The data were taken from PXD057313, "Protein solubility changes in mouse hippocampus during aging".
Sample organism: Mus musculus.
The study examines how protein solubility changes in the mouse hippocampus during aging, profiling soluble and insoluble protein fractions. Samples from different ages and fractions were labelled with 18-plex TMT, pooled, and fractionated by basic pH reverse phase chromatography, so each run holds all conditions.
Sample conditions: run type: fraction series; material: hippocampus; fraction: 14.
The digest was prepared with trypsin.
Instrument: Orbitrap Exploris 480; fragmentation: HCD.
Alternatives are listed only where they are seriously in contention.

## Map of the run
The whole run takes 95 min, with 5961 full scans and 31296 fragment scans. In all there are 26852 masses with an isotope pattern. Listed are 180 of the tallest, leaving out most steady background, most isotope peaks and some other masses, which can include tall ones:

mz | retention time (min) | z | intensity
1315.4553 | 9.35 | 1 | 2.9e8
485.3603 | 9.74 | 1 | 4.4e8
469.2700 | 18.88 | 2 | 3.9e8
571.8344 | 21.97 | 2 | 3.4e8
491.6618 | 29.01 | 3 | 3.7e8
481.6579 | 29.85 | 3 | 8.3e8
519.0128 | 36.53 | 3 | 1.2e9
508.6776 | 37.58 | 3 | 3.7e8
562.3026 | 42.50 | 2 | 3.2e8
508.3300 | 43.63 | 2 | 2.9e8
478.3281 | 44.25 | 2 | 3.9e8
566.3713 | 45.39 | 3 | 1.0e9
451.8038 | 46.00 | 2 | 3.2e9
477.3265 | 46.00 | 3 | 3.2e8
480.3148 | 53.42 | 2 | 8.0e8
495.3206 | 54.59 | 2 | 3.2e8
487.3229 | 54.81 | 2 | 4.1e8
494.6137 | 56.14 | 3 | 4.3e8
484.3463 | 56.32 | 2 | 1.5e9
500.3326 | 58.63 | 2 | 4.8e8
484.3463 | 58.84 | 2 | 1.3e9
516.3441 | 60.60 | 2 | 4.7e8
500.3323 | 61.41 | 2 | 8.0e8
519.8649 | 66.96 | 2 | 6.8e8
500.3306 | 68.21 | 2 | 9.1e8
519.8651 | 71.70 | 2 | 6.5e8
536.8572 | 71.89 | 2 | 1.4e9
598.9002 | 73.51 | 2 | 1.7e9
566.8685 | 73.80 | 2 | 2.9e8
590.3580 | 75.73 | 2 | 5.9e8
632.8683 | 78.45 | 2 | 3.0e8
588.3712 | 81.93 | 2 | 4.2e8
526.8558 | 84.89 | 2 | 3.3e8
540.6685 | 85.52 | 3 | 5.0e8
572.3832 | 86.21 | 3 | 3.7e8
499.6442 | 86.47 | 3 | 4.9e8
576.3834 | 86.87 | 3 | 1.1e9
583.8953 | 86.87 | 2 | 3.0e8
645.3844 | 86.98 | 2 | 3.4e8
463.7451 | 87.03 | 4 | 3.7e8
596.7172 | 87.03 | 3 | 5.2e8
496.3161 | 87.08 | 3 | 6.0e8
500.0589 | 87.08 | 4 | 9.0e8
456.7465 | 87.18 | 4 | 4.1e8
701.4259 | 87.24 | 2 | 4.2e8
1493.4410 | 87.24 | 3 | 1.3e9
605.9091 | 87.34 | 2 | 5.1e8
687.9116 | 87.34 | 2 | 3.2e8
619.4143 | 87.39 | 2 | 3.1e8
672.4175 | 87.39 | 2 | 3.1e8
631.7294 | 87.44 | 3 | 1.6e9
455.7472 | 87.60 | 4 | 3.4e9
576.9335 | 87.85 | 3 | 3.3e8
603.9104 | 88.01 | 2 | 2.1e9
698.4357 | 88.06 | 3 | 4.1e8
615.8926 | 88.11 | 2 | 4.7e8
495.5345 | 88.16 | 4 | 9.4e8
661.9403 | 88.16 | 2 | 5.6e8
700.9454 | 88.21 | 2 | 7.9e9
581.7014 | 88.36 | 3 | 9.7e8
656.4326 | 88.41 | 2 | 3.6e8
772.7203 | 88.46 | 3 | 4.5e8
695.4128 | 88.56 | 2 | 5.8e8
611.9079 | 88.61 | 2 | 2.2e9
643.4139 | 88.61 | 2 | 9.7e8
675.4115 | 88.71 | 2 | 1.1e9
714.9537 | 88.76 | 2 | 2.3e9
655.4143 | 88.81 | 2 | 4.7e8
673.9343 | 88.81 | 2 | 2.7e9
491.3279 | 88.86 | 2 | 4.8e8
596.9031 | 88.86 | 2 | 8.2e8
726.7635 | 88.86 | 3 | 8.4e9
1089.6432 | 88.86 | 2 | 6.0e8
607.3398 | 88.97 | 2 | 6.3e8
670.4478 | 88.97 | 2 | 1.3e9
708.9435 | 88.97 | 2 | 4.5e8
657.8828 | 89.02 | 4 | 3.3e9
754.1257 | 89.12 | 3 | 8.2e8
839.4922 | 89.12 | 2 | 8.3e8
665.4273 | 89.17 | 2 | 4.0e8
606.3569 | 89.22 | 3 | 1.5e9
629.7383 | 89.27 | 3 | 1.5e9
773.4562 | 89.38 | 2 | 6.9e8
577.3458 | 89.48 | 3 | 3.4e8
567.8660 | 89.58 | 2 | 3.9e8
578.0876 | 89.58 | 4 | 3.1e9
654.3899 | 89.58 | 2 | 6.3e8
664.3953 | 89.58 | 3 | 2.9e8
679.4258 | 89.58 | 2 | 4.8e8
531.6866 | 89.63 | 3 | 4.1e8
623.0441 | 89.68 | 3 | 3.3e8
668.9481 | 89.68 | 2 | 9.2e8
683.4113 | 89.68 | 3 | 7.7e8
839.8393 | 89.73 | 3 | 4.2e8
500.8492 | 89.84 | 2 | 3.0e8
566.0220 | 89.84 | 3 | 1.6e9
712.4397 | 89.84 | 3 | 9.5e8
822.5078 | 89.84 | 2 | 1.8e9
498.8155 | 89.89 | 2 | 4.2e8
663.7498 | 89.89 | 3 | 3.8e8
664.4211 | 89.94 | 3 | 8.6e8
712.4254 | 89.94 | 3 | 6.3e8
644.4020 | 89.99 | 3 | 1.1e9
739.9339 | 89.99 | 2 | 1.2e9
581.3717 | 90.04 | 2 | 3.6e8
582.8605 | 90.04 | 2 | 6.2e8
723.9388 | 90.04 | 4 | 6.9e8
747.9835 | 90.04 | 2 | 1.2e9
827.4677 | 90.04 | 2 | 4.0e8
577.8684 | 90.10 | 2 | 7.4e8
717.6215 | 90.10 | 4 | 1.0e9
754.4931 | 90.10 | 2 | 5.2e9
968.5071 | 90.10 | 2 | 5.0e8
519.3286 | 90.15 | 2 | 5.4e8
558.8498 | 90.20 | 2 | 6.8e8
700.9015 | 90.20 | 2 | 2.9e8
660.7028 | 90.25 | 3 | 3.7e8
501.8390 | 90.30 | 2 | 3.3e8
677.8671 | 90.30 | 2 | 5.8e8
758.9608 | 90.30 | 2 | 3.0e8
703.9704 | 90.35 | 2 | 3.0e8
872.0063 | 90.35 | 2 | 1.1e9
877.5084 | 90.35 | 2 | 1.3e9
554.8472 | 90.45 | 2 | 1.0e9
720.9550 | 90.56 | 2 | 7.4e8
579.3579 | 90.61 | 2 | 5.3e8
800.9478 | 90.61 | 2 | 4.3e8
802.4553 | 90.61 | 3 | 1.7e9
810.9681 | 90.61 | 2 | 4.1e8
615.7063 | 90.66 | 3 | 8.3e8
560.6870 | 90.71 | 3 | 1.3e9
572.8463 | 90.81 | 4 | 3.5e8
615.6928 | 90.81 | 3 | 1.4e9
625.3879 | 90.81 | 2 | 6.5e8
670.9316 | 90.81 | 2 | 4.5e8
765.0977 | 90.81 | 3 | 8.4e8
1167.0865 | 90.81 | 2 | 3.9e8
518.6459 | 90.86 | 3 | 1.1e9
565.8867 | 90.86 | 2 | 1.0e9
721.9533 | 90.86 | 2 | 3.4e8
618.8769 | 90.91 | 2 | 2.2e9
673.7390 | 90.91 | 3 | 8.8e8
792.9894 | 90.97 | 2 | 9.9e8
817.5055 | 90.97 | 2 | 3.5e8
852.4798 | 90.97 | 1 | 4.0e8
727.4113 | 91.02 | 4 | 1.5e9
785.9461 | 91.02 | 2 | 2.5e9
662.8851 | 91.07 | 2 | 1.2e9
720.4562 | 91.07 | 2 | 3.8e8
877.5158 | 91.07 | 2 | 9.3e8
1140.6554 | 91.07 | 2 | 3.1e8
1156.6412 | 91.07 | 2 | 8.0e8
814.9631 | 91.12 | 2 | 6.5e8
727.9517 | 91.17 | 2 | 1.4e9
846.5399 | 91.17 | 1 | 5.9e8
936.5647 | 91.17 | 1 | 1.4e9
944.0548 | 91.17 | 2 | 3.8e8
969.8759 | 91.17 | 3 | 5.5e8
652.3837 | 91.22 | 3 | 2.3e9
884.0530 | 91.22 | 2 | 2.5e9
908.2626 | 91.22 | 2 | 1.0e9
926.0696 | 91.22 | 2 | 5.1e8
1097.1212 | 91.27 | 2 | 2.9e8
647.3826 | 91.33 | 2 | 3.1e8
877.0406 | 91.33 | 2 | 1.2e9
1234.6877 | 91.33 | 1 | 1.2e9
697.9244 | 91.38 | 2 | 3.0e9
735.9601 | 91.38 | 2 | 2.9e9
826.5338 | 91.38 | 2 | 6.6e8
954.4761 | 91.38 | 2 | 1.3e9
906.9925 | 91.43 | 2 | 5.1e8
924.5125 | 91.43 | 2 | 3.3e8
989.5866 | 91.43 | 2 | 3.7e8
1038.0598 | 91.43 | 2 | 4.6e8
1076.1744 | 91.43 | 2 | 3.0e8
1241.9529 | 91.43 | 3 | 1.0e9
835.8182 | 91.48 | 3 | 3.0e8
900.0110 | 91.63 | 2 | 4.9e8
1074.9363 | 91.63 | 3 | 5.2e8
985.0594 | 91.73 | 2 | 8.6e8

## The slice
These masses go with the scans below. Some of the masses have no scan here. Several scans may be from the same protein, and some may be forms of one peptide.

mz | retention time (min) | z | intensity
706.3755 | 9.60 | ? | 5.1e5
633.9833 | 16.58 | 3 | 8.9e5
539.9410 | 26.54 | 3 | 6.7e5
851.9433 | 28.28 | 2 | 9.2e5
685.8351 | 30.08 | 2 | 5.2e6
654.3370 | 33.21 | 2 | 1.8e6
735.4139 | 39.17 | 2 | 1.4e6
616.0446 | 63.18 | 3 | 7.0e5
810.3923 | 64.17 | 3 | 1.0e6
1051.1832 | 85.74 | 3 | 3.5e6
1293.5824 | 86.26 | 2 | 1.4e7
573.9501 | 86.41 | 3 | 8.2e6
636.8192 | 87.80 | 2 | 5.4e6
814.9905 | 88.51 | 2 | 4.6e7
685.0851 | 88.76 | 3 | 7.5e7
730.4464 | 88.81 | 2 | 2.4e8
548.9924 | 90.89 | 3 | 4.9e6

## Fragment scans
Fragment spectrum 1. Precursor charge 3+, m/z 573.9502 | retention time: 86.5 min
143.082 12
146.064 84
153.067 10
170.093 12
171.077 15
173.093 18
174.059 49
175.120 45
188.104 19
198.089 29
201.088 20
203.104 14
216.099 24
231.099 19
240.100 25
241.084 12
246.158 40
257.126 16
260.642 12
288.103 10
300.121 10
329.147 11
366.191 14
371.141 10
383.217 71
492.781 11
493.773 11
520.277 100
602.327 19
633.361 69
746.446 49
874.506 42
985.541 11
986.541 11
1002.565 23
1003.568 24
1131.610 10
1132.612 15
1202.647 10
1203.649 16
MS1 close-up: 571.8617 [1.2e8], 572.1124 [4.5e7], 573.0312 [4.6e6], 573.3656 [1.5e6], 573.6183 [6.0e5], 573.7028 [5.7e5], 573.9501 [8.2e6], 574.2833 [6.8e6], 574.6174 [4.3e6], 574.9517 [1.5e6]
Likeliest peptide: [Acetyl]-MNTEAEQQLLHHAR - near certain, 99%
From: Oxysterol-binding protein-related protein 1 (Osbpl1a, Q91XL9)
Peaks accounted for:
146.064: a1
173.093: int(EA-CO)
174.059: b1
175.120: y1
188.104: int(NT-CO)
198.089: int(NT-H2O)
201.088: int(EA)
203.104: int(TE-CO)
216.099: int(NT)
231.099: int(TE)
246.158: y2
257.126: int(QQ)
260.642: y4 2+
288.103: b2
329.147: int(AEQ)
366.191: y3-NH3
371.141: b3-H2O
383.217: y3
520.277: y4
633.361: y5
746.446: y6
874.506: y7
985.541: y8-NH3
986.541: y8-NH3 13C
1002.565: y8
1003.568: y8 13C
1131.610: y9
1202.647: y10

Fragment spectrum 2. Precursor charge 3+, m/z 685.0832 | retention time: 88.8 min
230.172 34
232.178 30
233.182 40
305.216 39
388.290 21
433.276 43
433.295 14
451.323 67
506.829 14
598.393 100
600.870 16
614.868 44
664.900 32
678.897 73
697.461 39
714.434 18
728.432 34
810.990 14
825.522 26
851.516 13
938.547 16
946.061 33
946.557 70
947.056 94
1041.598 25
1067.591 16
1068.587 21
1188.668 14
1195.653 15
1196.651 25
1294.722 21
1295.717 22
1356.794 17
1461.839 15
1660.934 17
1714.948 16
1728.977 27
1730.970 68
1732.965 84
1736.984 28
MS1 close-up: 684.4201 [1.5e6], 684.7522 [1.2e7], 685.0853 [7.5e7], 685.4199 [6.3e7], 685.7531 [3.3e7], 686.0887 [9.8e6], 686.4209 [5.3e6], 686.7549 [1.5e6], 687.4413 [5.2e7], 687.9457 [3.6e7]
Likeliest peptide: [TMTpro]-QK[TMTpro]FSEQVFK[TMTpro] - near certain, 99%
From: Flotillin-1 (Flot1, O08917)
Peaks accounted for:
305.216: tag ion
433.276: b1
433.295: b2 2+
451.323: y1
506.829: b3 2+
598.393: y2
614.868: b5 2+
678.897: b6 2+
697.461: y3
728.432: b7 2+
810.990: y8 2+
825.522: y4
1041.598: y6
1188.668: y7
1356.794: b6

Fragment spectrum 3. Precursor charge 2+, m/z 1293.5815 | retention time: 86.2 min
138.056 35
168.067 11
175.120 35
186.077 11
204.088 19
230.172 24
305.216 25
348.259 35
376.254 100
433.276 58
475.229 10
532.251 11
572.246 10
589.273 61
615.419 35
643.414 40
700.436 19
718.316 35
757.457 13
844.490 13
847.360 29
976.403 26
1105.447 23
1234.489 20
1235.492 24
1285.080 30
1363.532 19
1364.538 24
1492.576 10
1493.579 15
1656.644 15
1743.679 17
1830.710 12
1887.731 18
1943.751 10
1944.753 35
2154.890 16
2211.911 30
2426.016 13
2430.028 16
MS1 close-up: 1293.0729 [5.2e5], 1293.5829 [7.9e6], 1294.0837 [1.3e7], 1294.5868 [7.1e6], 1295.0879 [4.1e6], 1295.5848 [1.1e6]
Likeliest peptide: [TMTpro]-AGPLGGSSYEEEEEEEGGGGGER - near certain, 99%
From: Nectin-1 (Nectin1, Q9JKF6)
Peaks accounted for:
175.120: y1
305.216: tag ion
348.259: a1
376.254: b1
433.276: b2
475.229: y5
532.251: y6
572.246: y7-NH3
589.273: y7
615.419: a4
643.414: b4
700.436: b5
718.316: y8
757.457: b6
844.490: b7
847.360: y9
976.403: y10
1105.447: y11
1234.489: y12
1235.492: y12 13C
1285.080: prec-NH3 2+
1363.532: y13
1364.538: y13 13C
1492.576: y14
1493.579: y14 13C
1943.751: y19

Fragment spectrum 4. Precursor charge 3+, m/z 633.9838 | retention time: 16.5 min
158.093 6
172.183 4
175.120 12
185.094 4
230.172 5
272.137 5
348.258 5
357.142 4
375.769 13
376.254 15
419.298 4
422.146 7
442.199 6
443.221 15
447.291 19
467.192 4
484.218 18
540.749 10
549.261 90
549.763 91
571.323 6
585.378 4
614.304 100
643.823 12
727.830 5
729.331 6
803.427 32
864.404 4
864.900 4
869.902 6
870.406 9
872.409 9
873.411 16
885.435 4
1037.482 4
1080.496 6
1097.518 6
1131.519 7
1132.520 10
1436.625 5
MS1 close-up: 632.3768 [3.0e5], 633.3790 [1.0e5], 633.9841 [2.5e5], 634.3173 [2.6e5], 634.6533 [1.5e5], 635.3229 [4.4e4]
Likeliest peptide: [TMTpro]-AAPSGDPDRDPGGGGGGR - very likely, 90%
From: Neuroligin 4-like (Nlgn4l, B0F2B4)
Peaks accounted for:
158.093: y1-NH3
175.120: y1
185.094: int(PS)
272.137: y3-NH3
348.258: a1
357.142: int(PSGD)
376.254: b1
419.298: a2
443.221: y10 2+
447.291: b2
484.218: int(DPDR)
540.749: y12-NH3 2+
549.261: y12 2+
549.763: y12 2+ 13C
614.304: y8
643.823: b10 2+
729.331: y9
803.427: b6
885.435: y10
1080.496: y12-NH3
1097.518: y12
1436.625: y16-NH3

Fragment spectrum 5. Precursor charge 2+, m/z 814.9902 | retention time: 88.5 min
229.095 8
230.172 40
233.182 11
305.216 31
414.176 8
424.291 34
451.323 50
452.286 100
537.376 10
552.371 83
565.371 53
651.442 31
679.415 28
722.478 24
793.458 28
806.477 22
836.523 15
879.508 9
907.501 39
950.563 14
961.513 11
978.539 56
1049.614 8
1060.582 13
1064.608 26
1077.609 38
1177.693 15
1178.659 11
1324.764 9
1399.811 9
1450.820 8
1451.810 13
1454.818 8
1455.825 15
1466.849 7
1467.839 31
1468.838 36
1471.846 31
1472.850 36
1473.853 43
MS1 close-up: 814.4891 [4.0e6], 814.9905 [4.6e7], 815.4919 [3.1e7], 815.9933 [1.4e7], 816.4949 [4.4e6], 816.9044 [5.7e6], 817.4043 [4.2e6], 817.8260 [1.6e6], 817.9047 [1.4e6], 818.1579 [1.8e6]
Likeliest peptide: [TMTpro]-FINNNAVTK[TMTpro] - near certain, 99%
From: Cullin-1 (Cul1, Q9WTX6)
Peaks accounted for:
229.095: int(NN)
305.216: tag ion
414.176: int(NNNA)
424.291: a1
451.323: y1
452.286: b1
537.376: a2
552.371: y2
565.371: b2
651.442: y3
679.415: b3
722.478: y4
793.458: b4
806.477: prec-NH3 2+
836.523: y5
879.508: a5
907.501: b5
950.563: y6
961.513: b6-NH3
978.539: b6
1049.614: a7
1060.582: b7-NH3
1064.608: y7
1077.609: b7
1177.693: y8
1178.659: b8

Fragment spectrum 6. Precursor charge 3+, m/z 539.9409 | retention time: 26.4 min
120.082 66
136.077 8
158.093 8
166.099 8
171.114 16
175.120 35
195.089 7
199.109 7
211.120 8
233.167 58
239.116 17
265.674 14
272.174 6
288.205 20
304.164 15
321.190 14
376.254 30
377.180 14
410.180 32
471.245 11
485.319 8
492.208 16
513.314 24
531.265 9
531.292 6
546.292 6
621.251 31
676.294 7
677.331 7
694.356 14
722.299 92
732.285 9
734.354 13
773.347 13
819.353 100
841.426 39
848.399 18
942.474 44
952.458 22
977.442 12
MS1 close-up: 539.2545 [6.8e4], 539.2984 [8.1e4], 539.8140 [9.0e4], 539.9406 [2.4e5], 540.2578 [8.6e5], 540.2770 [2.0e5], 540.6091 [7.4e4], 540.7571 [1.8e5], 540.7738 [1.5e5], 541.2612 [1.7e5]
Likeliest peptide: [TMTpro]-AHQENGMLEER - near certain, 99%
From: Serine/threonine-protein kinase PAK 4 (Pak4, Q8BTW9)
Peaks accounted for:
158.093: y1-NH3
175.120: y1
304.164: y2
321.190: b3 2+
376.254: b1
471.245: b6 2+
485.319: a2
513.314: b2
546.292: y4
677.331: y5
734.354: y6
848.399: y7
977.442: y8

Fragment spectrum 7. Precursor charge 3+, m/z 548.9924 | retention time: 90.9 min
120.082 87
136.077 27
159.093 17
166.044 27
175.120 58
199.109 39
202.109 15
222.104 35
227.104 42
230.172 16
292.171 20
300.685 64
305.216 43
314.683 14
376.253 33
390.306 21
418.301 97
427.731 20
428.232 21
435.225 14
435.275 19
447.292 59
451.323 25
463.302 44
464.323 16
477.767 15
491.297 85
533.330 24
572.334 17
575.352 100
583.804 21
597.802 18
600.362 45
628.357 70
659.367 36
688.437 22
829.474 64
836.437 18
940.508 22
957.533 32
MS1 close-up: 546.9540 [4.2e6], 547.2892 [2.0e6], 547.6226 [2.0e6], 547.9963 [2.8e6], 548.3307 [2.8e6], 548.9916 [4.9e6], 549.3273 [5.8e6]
Likeliest peptide: [TMTpro]-AAQLQGLSHFLR - near certain, 99%
From: Aldehyde dehydrogenase family 3 member B1 (Aldh3b1, Q80VQ0)
Peaks accounted for:
120.082: immonium F
175.120: y1
305.216: tag ion
376.253: b1
435.275: y3
447.292: b2
572.334: y4
575.352: b3
659.367: y5
688.437: b4
829.474: y7
940.508: y8-NH3
957.533: y8

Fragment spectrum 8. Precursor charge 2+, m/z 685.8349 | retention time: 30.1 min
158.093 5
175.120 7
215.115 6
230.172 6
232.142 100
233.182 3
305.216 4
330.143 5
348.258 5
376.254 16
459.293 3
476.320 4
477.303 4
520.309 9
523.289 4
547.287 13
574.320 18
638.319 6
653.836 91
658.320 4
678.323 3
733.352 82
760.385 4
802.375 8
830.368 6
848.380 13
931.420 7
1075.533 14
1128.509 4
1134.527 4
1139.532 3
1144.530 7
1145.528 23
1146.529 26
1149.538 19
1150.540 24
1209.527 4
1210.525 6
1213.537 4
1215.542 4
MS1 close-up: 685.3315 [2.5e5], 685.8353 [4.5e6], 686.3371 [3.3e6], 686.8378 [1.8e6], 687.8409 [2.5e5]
Likeliest peptide: [TMTpro]-M[Oxidation]EGGEVTGDR - toss-up, 60%; or [TMTpro]-M[Oxidation]EGGEVTDGR - long shot, 30%
The order of two neighbouring residues is in doubt.
From: Ribosomal RNA processing protein 36 homolog (Rrp36, Q3UFY0), if the peptide is right
Peaks accounted for, assuming the first:
158.093: y1-NH3
175.120: y1
305.216: tag ion
330.143: y3-NH3
547.287: y5
574.320: b3-CH4SO
638.319: b3
653.836: prec-CH4SO 2+
658.320: y6-H2O
733.352: y7

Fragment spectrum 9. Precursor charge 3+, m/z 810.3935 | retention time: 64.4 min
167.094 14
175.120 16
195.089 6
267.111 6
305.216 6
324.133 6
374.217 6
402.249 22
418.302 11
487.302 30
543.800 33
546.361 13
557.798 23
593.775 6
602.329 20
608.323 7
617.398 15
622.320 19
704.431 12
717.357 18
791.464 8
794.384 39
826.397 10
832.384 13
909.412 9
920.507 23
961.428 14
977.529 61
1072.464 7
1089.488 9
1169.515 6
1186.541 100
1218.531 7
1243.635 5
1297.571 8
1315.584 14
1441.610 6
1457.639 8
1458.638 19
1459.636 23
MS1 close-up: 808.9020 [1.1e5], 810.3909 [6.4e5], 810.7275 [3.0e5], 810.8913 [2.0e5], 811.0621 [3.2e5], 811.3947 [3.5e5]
Likeliest peptide: [TMTpro]-LQASSEGHEPQEDDDLAQR - near certain, 99%
From: Small ribosomal subunit protein mS23 (Mrps23, Q8VE22)
Peaks accounted for:
167.094: int(GH-CO)
175.120: y1
195.089: int(GH)
267.111: int(HE)
305.216: tag ion
324.133: int(EGH)
374.217: y3
418.302: b1
487.302: y4
546.361: b2
557.798: b8 2+
593.775: y10 2+
602.329: y5
617.398: b3
622.320: b9 2+
704.431: b4
717.357: y6
791.464: b5
832.384: y7
920.507: b6
961.428: y8
977.529: b7
1072.464: y9-NH3
1089.488: y9
1169.515: y10-NH3
1186.541: y10
1243.635: b9
1297.571: y11-H2O
1315.584: y11

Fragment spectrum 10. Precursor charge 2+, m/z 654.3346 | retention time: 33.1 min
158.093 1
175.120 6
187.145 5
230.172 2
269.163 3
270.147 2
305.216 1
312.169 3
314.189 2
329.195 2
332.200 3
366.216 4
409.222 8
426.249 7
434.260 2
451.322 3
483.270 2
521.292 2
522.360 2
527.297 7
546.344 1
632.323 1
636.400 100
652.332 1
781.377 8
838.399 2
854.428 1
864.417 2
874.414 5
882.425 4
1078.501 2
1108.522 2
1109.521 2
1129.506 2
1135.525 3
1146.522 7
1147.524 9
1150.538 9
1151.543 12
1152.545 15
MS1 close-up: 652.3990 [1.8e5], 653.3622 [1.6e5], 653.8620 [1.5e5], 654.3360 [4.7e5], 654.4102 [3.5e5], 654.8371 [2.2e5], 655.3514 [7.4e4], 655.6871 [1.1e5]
Likeliest peptide: [TMTpro]-ESMETPPGR - near certain, 99%
From: Calmodulin-regulated spectrin-associated protein 2 (Camsap2, Q8C1B1)
Peaks accounted for:
158.093: y1-NH3
175.120: y1
305.216: tag ion
312.169: y3-NH3
329.195: y3
409.222: y4-NH3
426.249: y4
434.260: b1
521.292: b2
527.297: y5
652.332: b3
781.377: b4
854.428: a5
864.417: b5-H2O
874.414: y8
882.425: b5

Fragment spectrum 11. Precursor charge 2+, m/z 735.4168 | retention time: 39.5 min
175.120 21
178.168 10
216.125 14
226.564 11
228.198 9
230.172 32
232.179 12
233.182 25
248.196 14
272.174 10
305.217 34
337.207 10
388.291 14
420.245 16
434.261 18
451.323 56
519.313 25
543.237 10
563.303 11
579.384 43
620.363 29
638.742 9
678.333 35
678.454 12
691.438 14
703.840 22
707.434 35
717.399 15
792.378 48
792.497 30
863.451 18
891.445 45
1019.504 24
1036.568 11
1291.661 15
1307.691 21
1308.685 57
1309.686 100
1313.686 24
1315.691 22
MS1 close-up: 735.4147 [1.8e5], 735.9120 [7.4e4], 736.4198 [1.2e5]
Likeliest peptide: [TMTpro]-EEDNVQK[TMTpro] - near certain, 99%
From: Protein EFR3 homolog A (Efr3a, Q8BG67)
Peaks accounted for:
305.217: tag ion
434.261: b1
451.323: y1
563.303: b2
579.384: y2
678.333: b3
678.454: y3
792.378: b4
792.497: y4
863.451: a5
891.445: b5
1019.504: b6
1036.568: y6

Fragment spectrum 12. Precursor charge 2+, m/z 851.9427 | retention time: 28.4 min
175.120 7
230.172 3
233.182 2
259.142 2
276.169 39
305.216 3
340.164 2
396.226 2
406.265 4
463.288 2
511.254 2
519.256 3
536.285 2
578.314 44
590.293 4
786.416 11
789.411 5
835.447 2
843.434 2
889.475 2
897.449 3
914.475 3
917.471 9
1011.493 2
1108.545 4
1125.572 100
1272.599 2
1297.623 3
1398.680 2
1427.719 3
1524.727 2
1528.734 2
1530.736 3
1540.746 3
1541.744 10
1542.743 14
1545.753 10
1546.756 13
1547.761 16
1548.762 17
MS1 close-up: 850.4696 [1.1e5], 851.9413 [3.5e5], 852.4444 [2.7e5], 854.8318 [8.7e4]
Likeliest peptide: [TMTpro]-TGDPNQPVAQDTR - near certain, 99%
From: Neuroligin 4-like (Nlgn4l, B0F2B4)
Peaks accounted for:
175.120: y1
259.142: y2-NH3
276.169: y2
305.216: tag ion
340.164: int(PNQ)
396.226: int(QPVA)
406.265: b1
463.288: b2
511.254: int(PVAQD)
519.256: y4
536.285: int(PNQPV)
578.314: b3
590.293: y5
786.416: y7
789.411: b5
843.434: prec-NH3 2+
889.475: a6
897.449: y8-NH3
914.475: y8
917.471: b6
1011.493: y9-NH3
1108.545: y10-NH3
1125.572: y10
1297.623: y12
1427.719: b11

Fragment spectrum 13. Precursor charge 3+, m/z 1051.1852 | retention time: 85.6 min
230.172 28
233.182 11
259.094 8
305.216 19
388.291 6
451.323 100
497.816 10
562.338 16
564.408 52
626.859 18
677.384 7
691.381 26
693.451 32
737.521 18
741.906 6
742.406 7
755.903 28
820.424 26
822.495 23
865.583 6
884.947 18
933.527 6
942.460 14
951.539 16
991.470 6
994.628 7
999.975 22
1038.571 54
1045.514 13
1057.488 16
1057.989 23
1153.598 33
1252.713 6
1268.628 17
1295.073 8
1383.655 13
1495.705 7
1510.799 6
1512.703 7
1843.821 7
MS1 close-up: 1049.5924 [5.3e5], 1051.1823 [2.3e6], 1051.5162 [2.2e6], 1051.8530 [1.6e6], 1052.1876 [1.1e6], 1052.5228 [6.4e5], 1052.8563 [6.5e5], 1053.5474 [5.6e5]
Likeliest peptide: [TMTpro]-K[TMTpro]GAEEEEEEEDDDSEEEIK[TMTpro] - near certain, 99%
From: Dematin (Dmtn, Q9WV69)
Peaks accounted for:
259.094: int(EE)
305.216: tag ion
451.323: y1
497.816: b4 2+
562.338: b5 2+
564.408: y2
626.859: b6 2+
691.381: b7 2+
693.451: y3
737.521: b1
755.903: b8 2+
820.424: b9 2+
822.495: y4
865.583: b3
884.947: b10 2+
933.527: y5-H2O
942.460: b11 2+
951.539: y5
991.470: b12-NH3 2+
994.628: b4
999.975: b12 2+
1038.571: y6
1045.514: prec-NH3 3+
1057.488: b13 2+
1057.989: b13 2+ 13C
1153.598: y7
1252.713: b6
1268.628: y8
1383.655: y9
1510.799: b8
1512.703: y10

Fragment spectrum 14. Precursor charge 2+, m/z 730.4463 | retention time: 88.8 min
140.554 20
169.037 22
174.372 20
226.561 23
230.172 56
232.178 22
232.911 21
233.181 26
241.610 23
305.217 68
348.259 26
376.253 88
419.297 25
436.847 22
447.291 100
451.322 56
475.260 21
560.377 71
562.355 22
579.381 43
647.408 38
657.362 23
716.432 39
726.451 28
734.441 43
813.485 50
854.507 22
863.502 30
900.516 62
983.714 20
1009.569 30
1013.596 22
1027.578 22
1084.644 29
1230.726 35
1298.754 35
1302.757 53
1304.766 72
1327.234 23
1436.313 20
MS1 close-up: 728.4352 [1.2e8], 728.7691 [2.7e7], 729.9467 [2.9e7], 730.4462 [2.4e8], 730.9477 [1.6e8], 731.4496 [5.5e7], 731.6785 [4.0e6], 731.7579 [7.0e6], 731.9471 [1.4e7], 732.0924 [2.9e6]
Likeliest peptide: [TMTpro]-AALSSFQK[TMTpro] - near certain, 99%
From: COP9 signalosome complex subunit 2 (Cops2, P61202)
Peaks accounted for:
305.217: tag ion
348.259: a1
376.253: b1
419.297: a2
447.291: b2
451.322: y1
560.377: b3
562.355: y2-NH3
579.381: y2
647.408: b4
716.432: b5-H2O
726.451: y3
734.441: b5
813.485: y4
863.502: b6-H2O
900.516: y5
1009.569: b7
1013.596: y6
1084.644: y7

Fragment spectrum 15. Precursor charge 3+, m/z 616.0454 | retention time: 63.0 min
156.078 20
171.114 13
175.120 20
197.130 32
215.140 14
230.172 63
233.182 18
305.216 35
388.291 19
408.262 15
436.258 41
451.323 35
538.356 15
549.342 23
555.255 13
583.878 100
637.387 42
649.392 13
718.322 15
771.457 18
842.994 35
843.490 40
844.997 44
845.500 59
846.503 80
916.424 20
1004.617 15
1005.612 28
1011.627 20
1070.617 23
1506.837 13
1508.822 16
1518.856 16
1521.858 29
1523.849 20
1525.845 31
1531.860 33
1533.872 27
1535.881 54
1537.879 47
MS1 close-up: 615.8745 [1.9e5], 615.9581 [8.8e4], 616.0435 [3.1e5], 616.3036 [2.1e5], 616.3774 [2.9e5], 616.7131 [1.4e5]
Likeliest peptide: [TMTpro]-MINNK[TMTpro]GEK[TMTpro] - very likely, 90%
From: CCA tRNA nucleotidyltransferase 1, mitochondrial (Trnt1, Q8K1J6)
Peaks accounted for:
305.216: tag ion
408.262: a1
436.258: b1
451.323: y1
549.342: b2
637.387: y3
649.392: y6 2+

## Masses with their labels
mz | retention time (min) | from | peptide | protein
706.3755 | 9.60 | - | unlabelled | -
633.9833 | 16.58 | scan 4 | [TMTpro]-AAPSGDPDRDPGGGGGGR | Nlgn4l
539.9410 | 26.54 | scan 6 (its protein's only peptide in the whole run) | [TMTpro]-AHQENGMLEER | Pak4 (rests on one peptide)
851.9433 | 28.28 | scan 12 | [TMTpro]-TGDPNQPVAQDTR | Nlgn4l
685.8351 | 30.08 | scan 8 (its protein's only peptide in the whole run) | [TMTpro]-M[Oxidation]EGGEVTGDR (uncertain) | Rrp36, if the peptide is right (rests on one peptide)
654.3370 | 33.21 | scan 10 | [TMTpro]-ESMETPPGR | Camsap2
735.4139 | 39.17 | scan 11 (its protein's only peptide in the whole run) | [TMTpro]-EEDNVQK[TMTpro] | Efr3a (rests on one peptide)
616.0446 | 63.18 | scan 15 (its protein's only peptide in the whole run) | [TMTpro]-MINNK[TMTpro]GEK[TMTpro] | Trnt1 (rests on one peptide)
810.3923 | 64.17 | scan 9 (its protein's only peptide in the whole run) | [TMTpro]-LQASSEGHEPQEDDDLAQR | Mrps23 (rests on one peptide)
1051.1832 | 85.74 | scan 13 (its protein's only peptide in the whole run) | [TMTpro]-K[TMTpro]GAEEEEEEEDDDSEEEIK[TMTpro] | Dmtn (rests on one peptide)
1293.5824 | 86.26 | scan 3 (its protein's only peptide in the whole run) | [TMTpro]-AGPLGGSSYEEEEEEEGGGGGER | Nectin1 (rests on one peptide)
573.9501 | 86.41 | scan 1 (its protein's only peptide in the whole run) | [Acetyl]-MNTEAEQQLLHHAR | Osbpl1a (rests on one peptide)
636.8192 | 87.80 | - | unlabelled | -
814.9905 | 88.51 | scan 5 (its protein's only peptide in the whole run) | [TMTpro]-FINNNAVTK[TMTpro] | Cul1 (rests on one peptide)
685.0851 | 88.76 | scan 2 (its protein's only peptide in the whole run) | [TMTpro]-QK[TMTpro]FSEQVFK[TMTpro] | Flot1 (rests on one peptide)
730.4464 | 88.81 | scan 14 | [TMTpro]-AALSSFQK[TMTpro] | Cops2
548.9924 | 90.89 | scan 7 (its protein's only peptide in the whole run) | [TMTpro]-AAQLQGLSHFLR | Aldh3b1 (rests on one peptide)

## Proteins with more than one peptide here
- Scans 4 and 12: 2 peptides of Neuroligin 4-like (Nlgn4l, B0F2B4). These scans cover residues 606-618 and 688-705 of its 945 residues.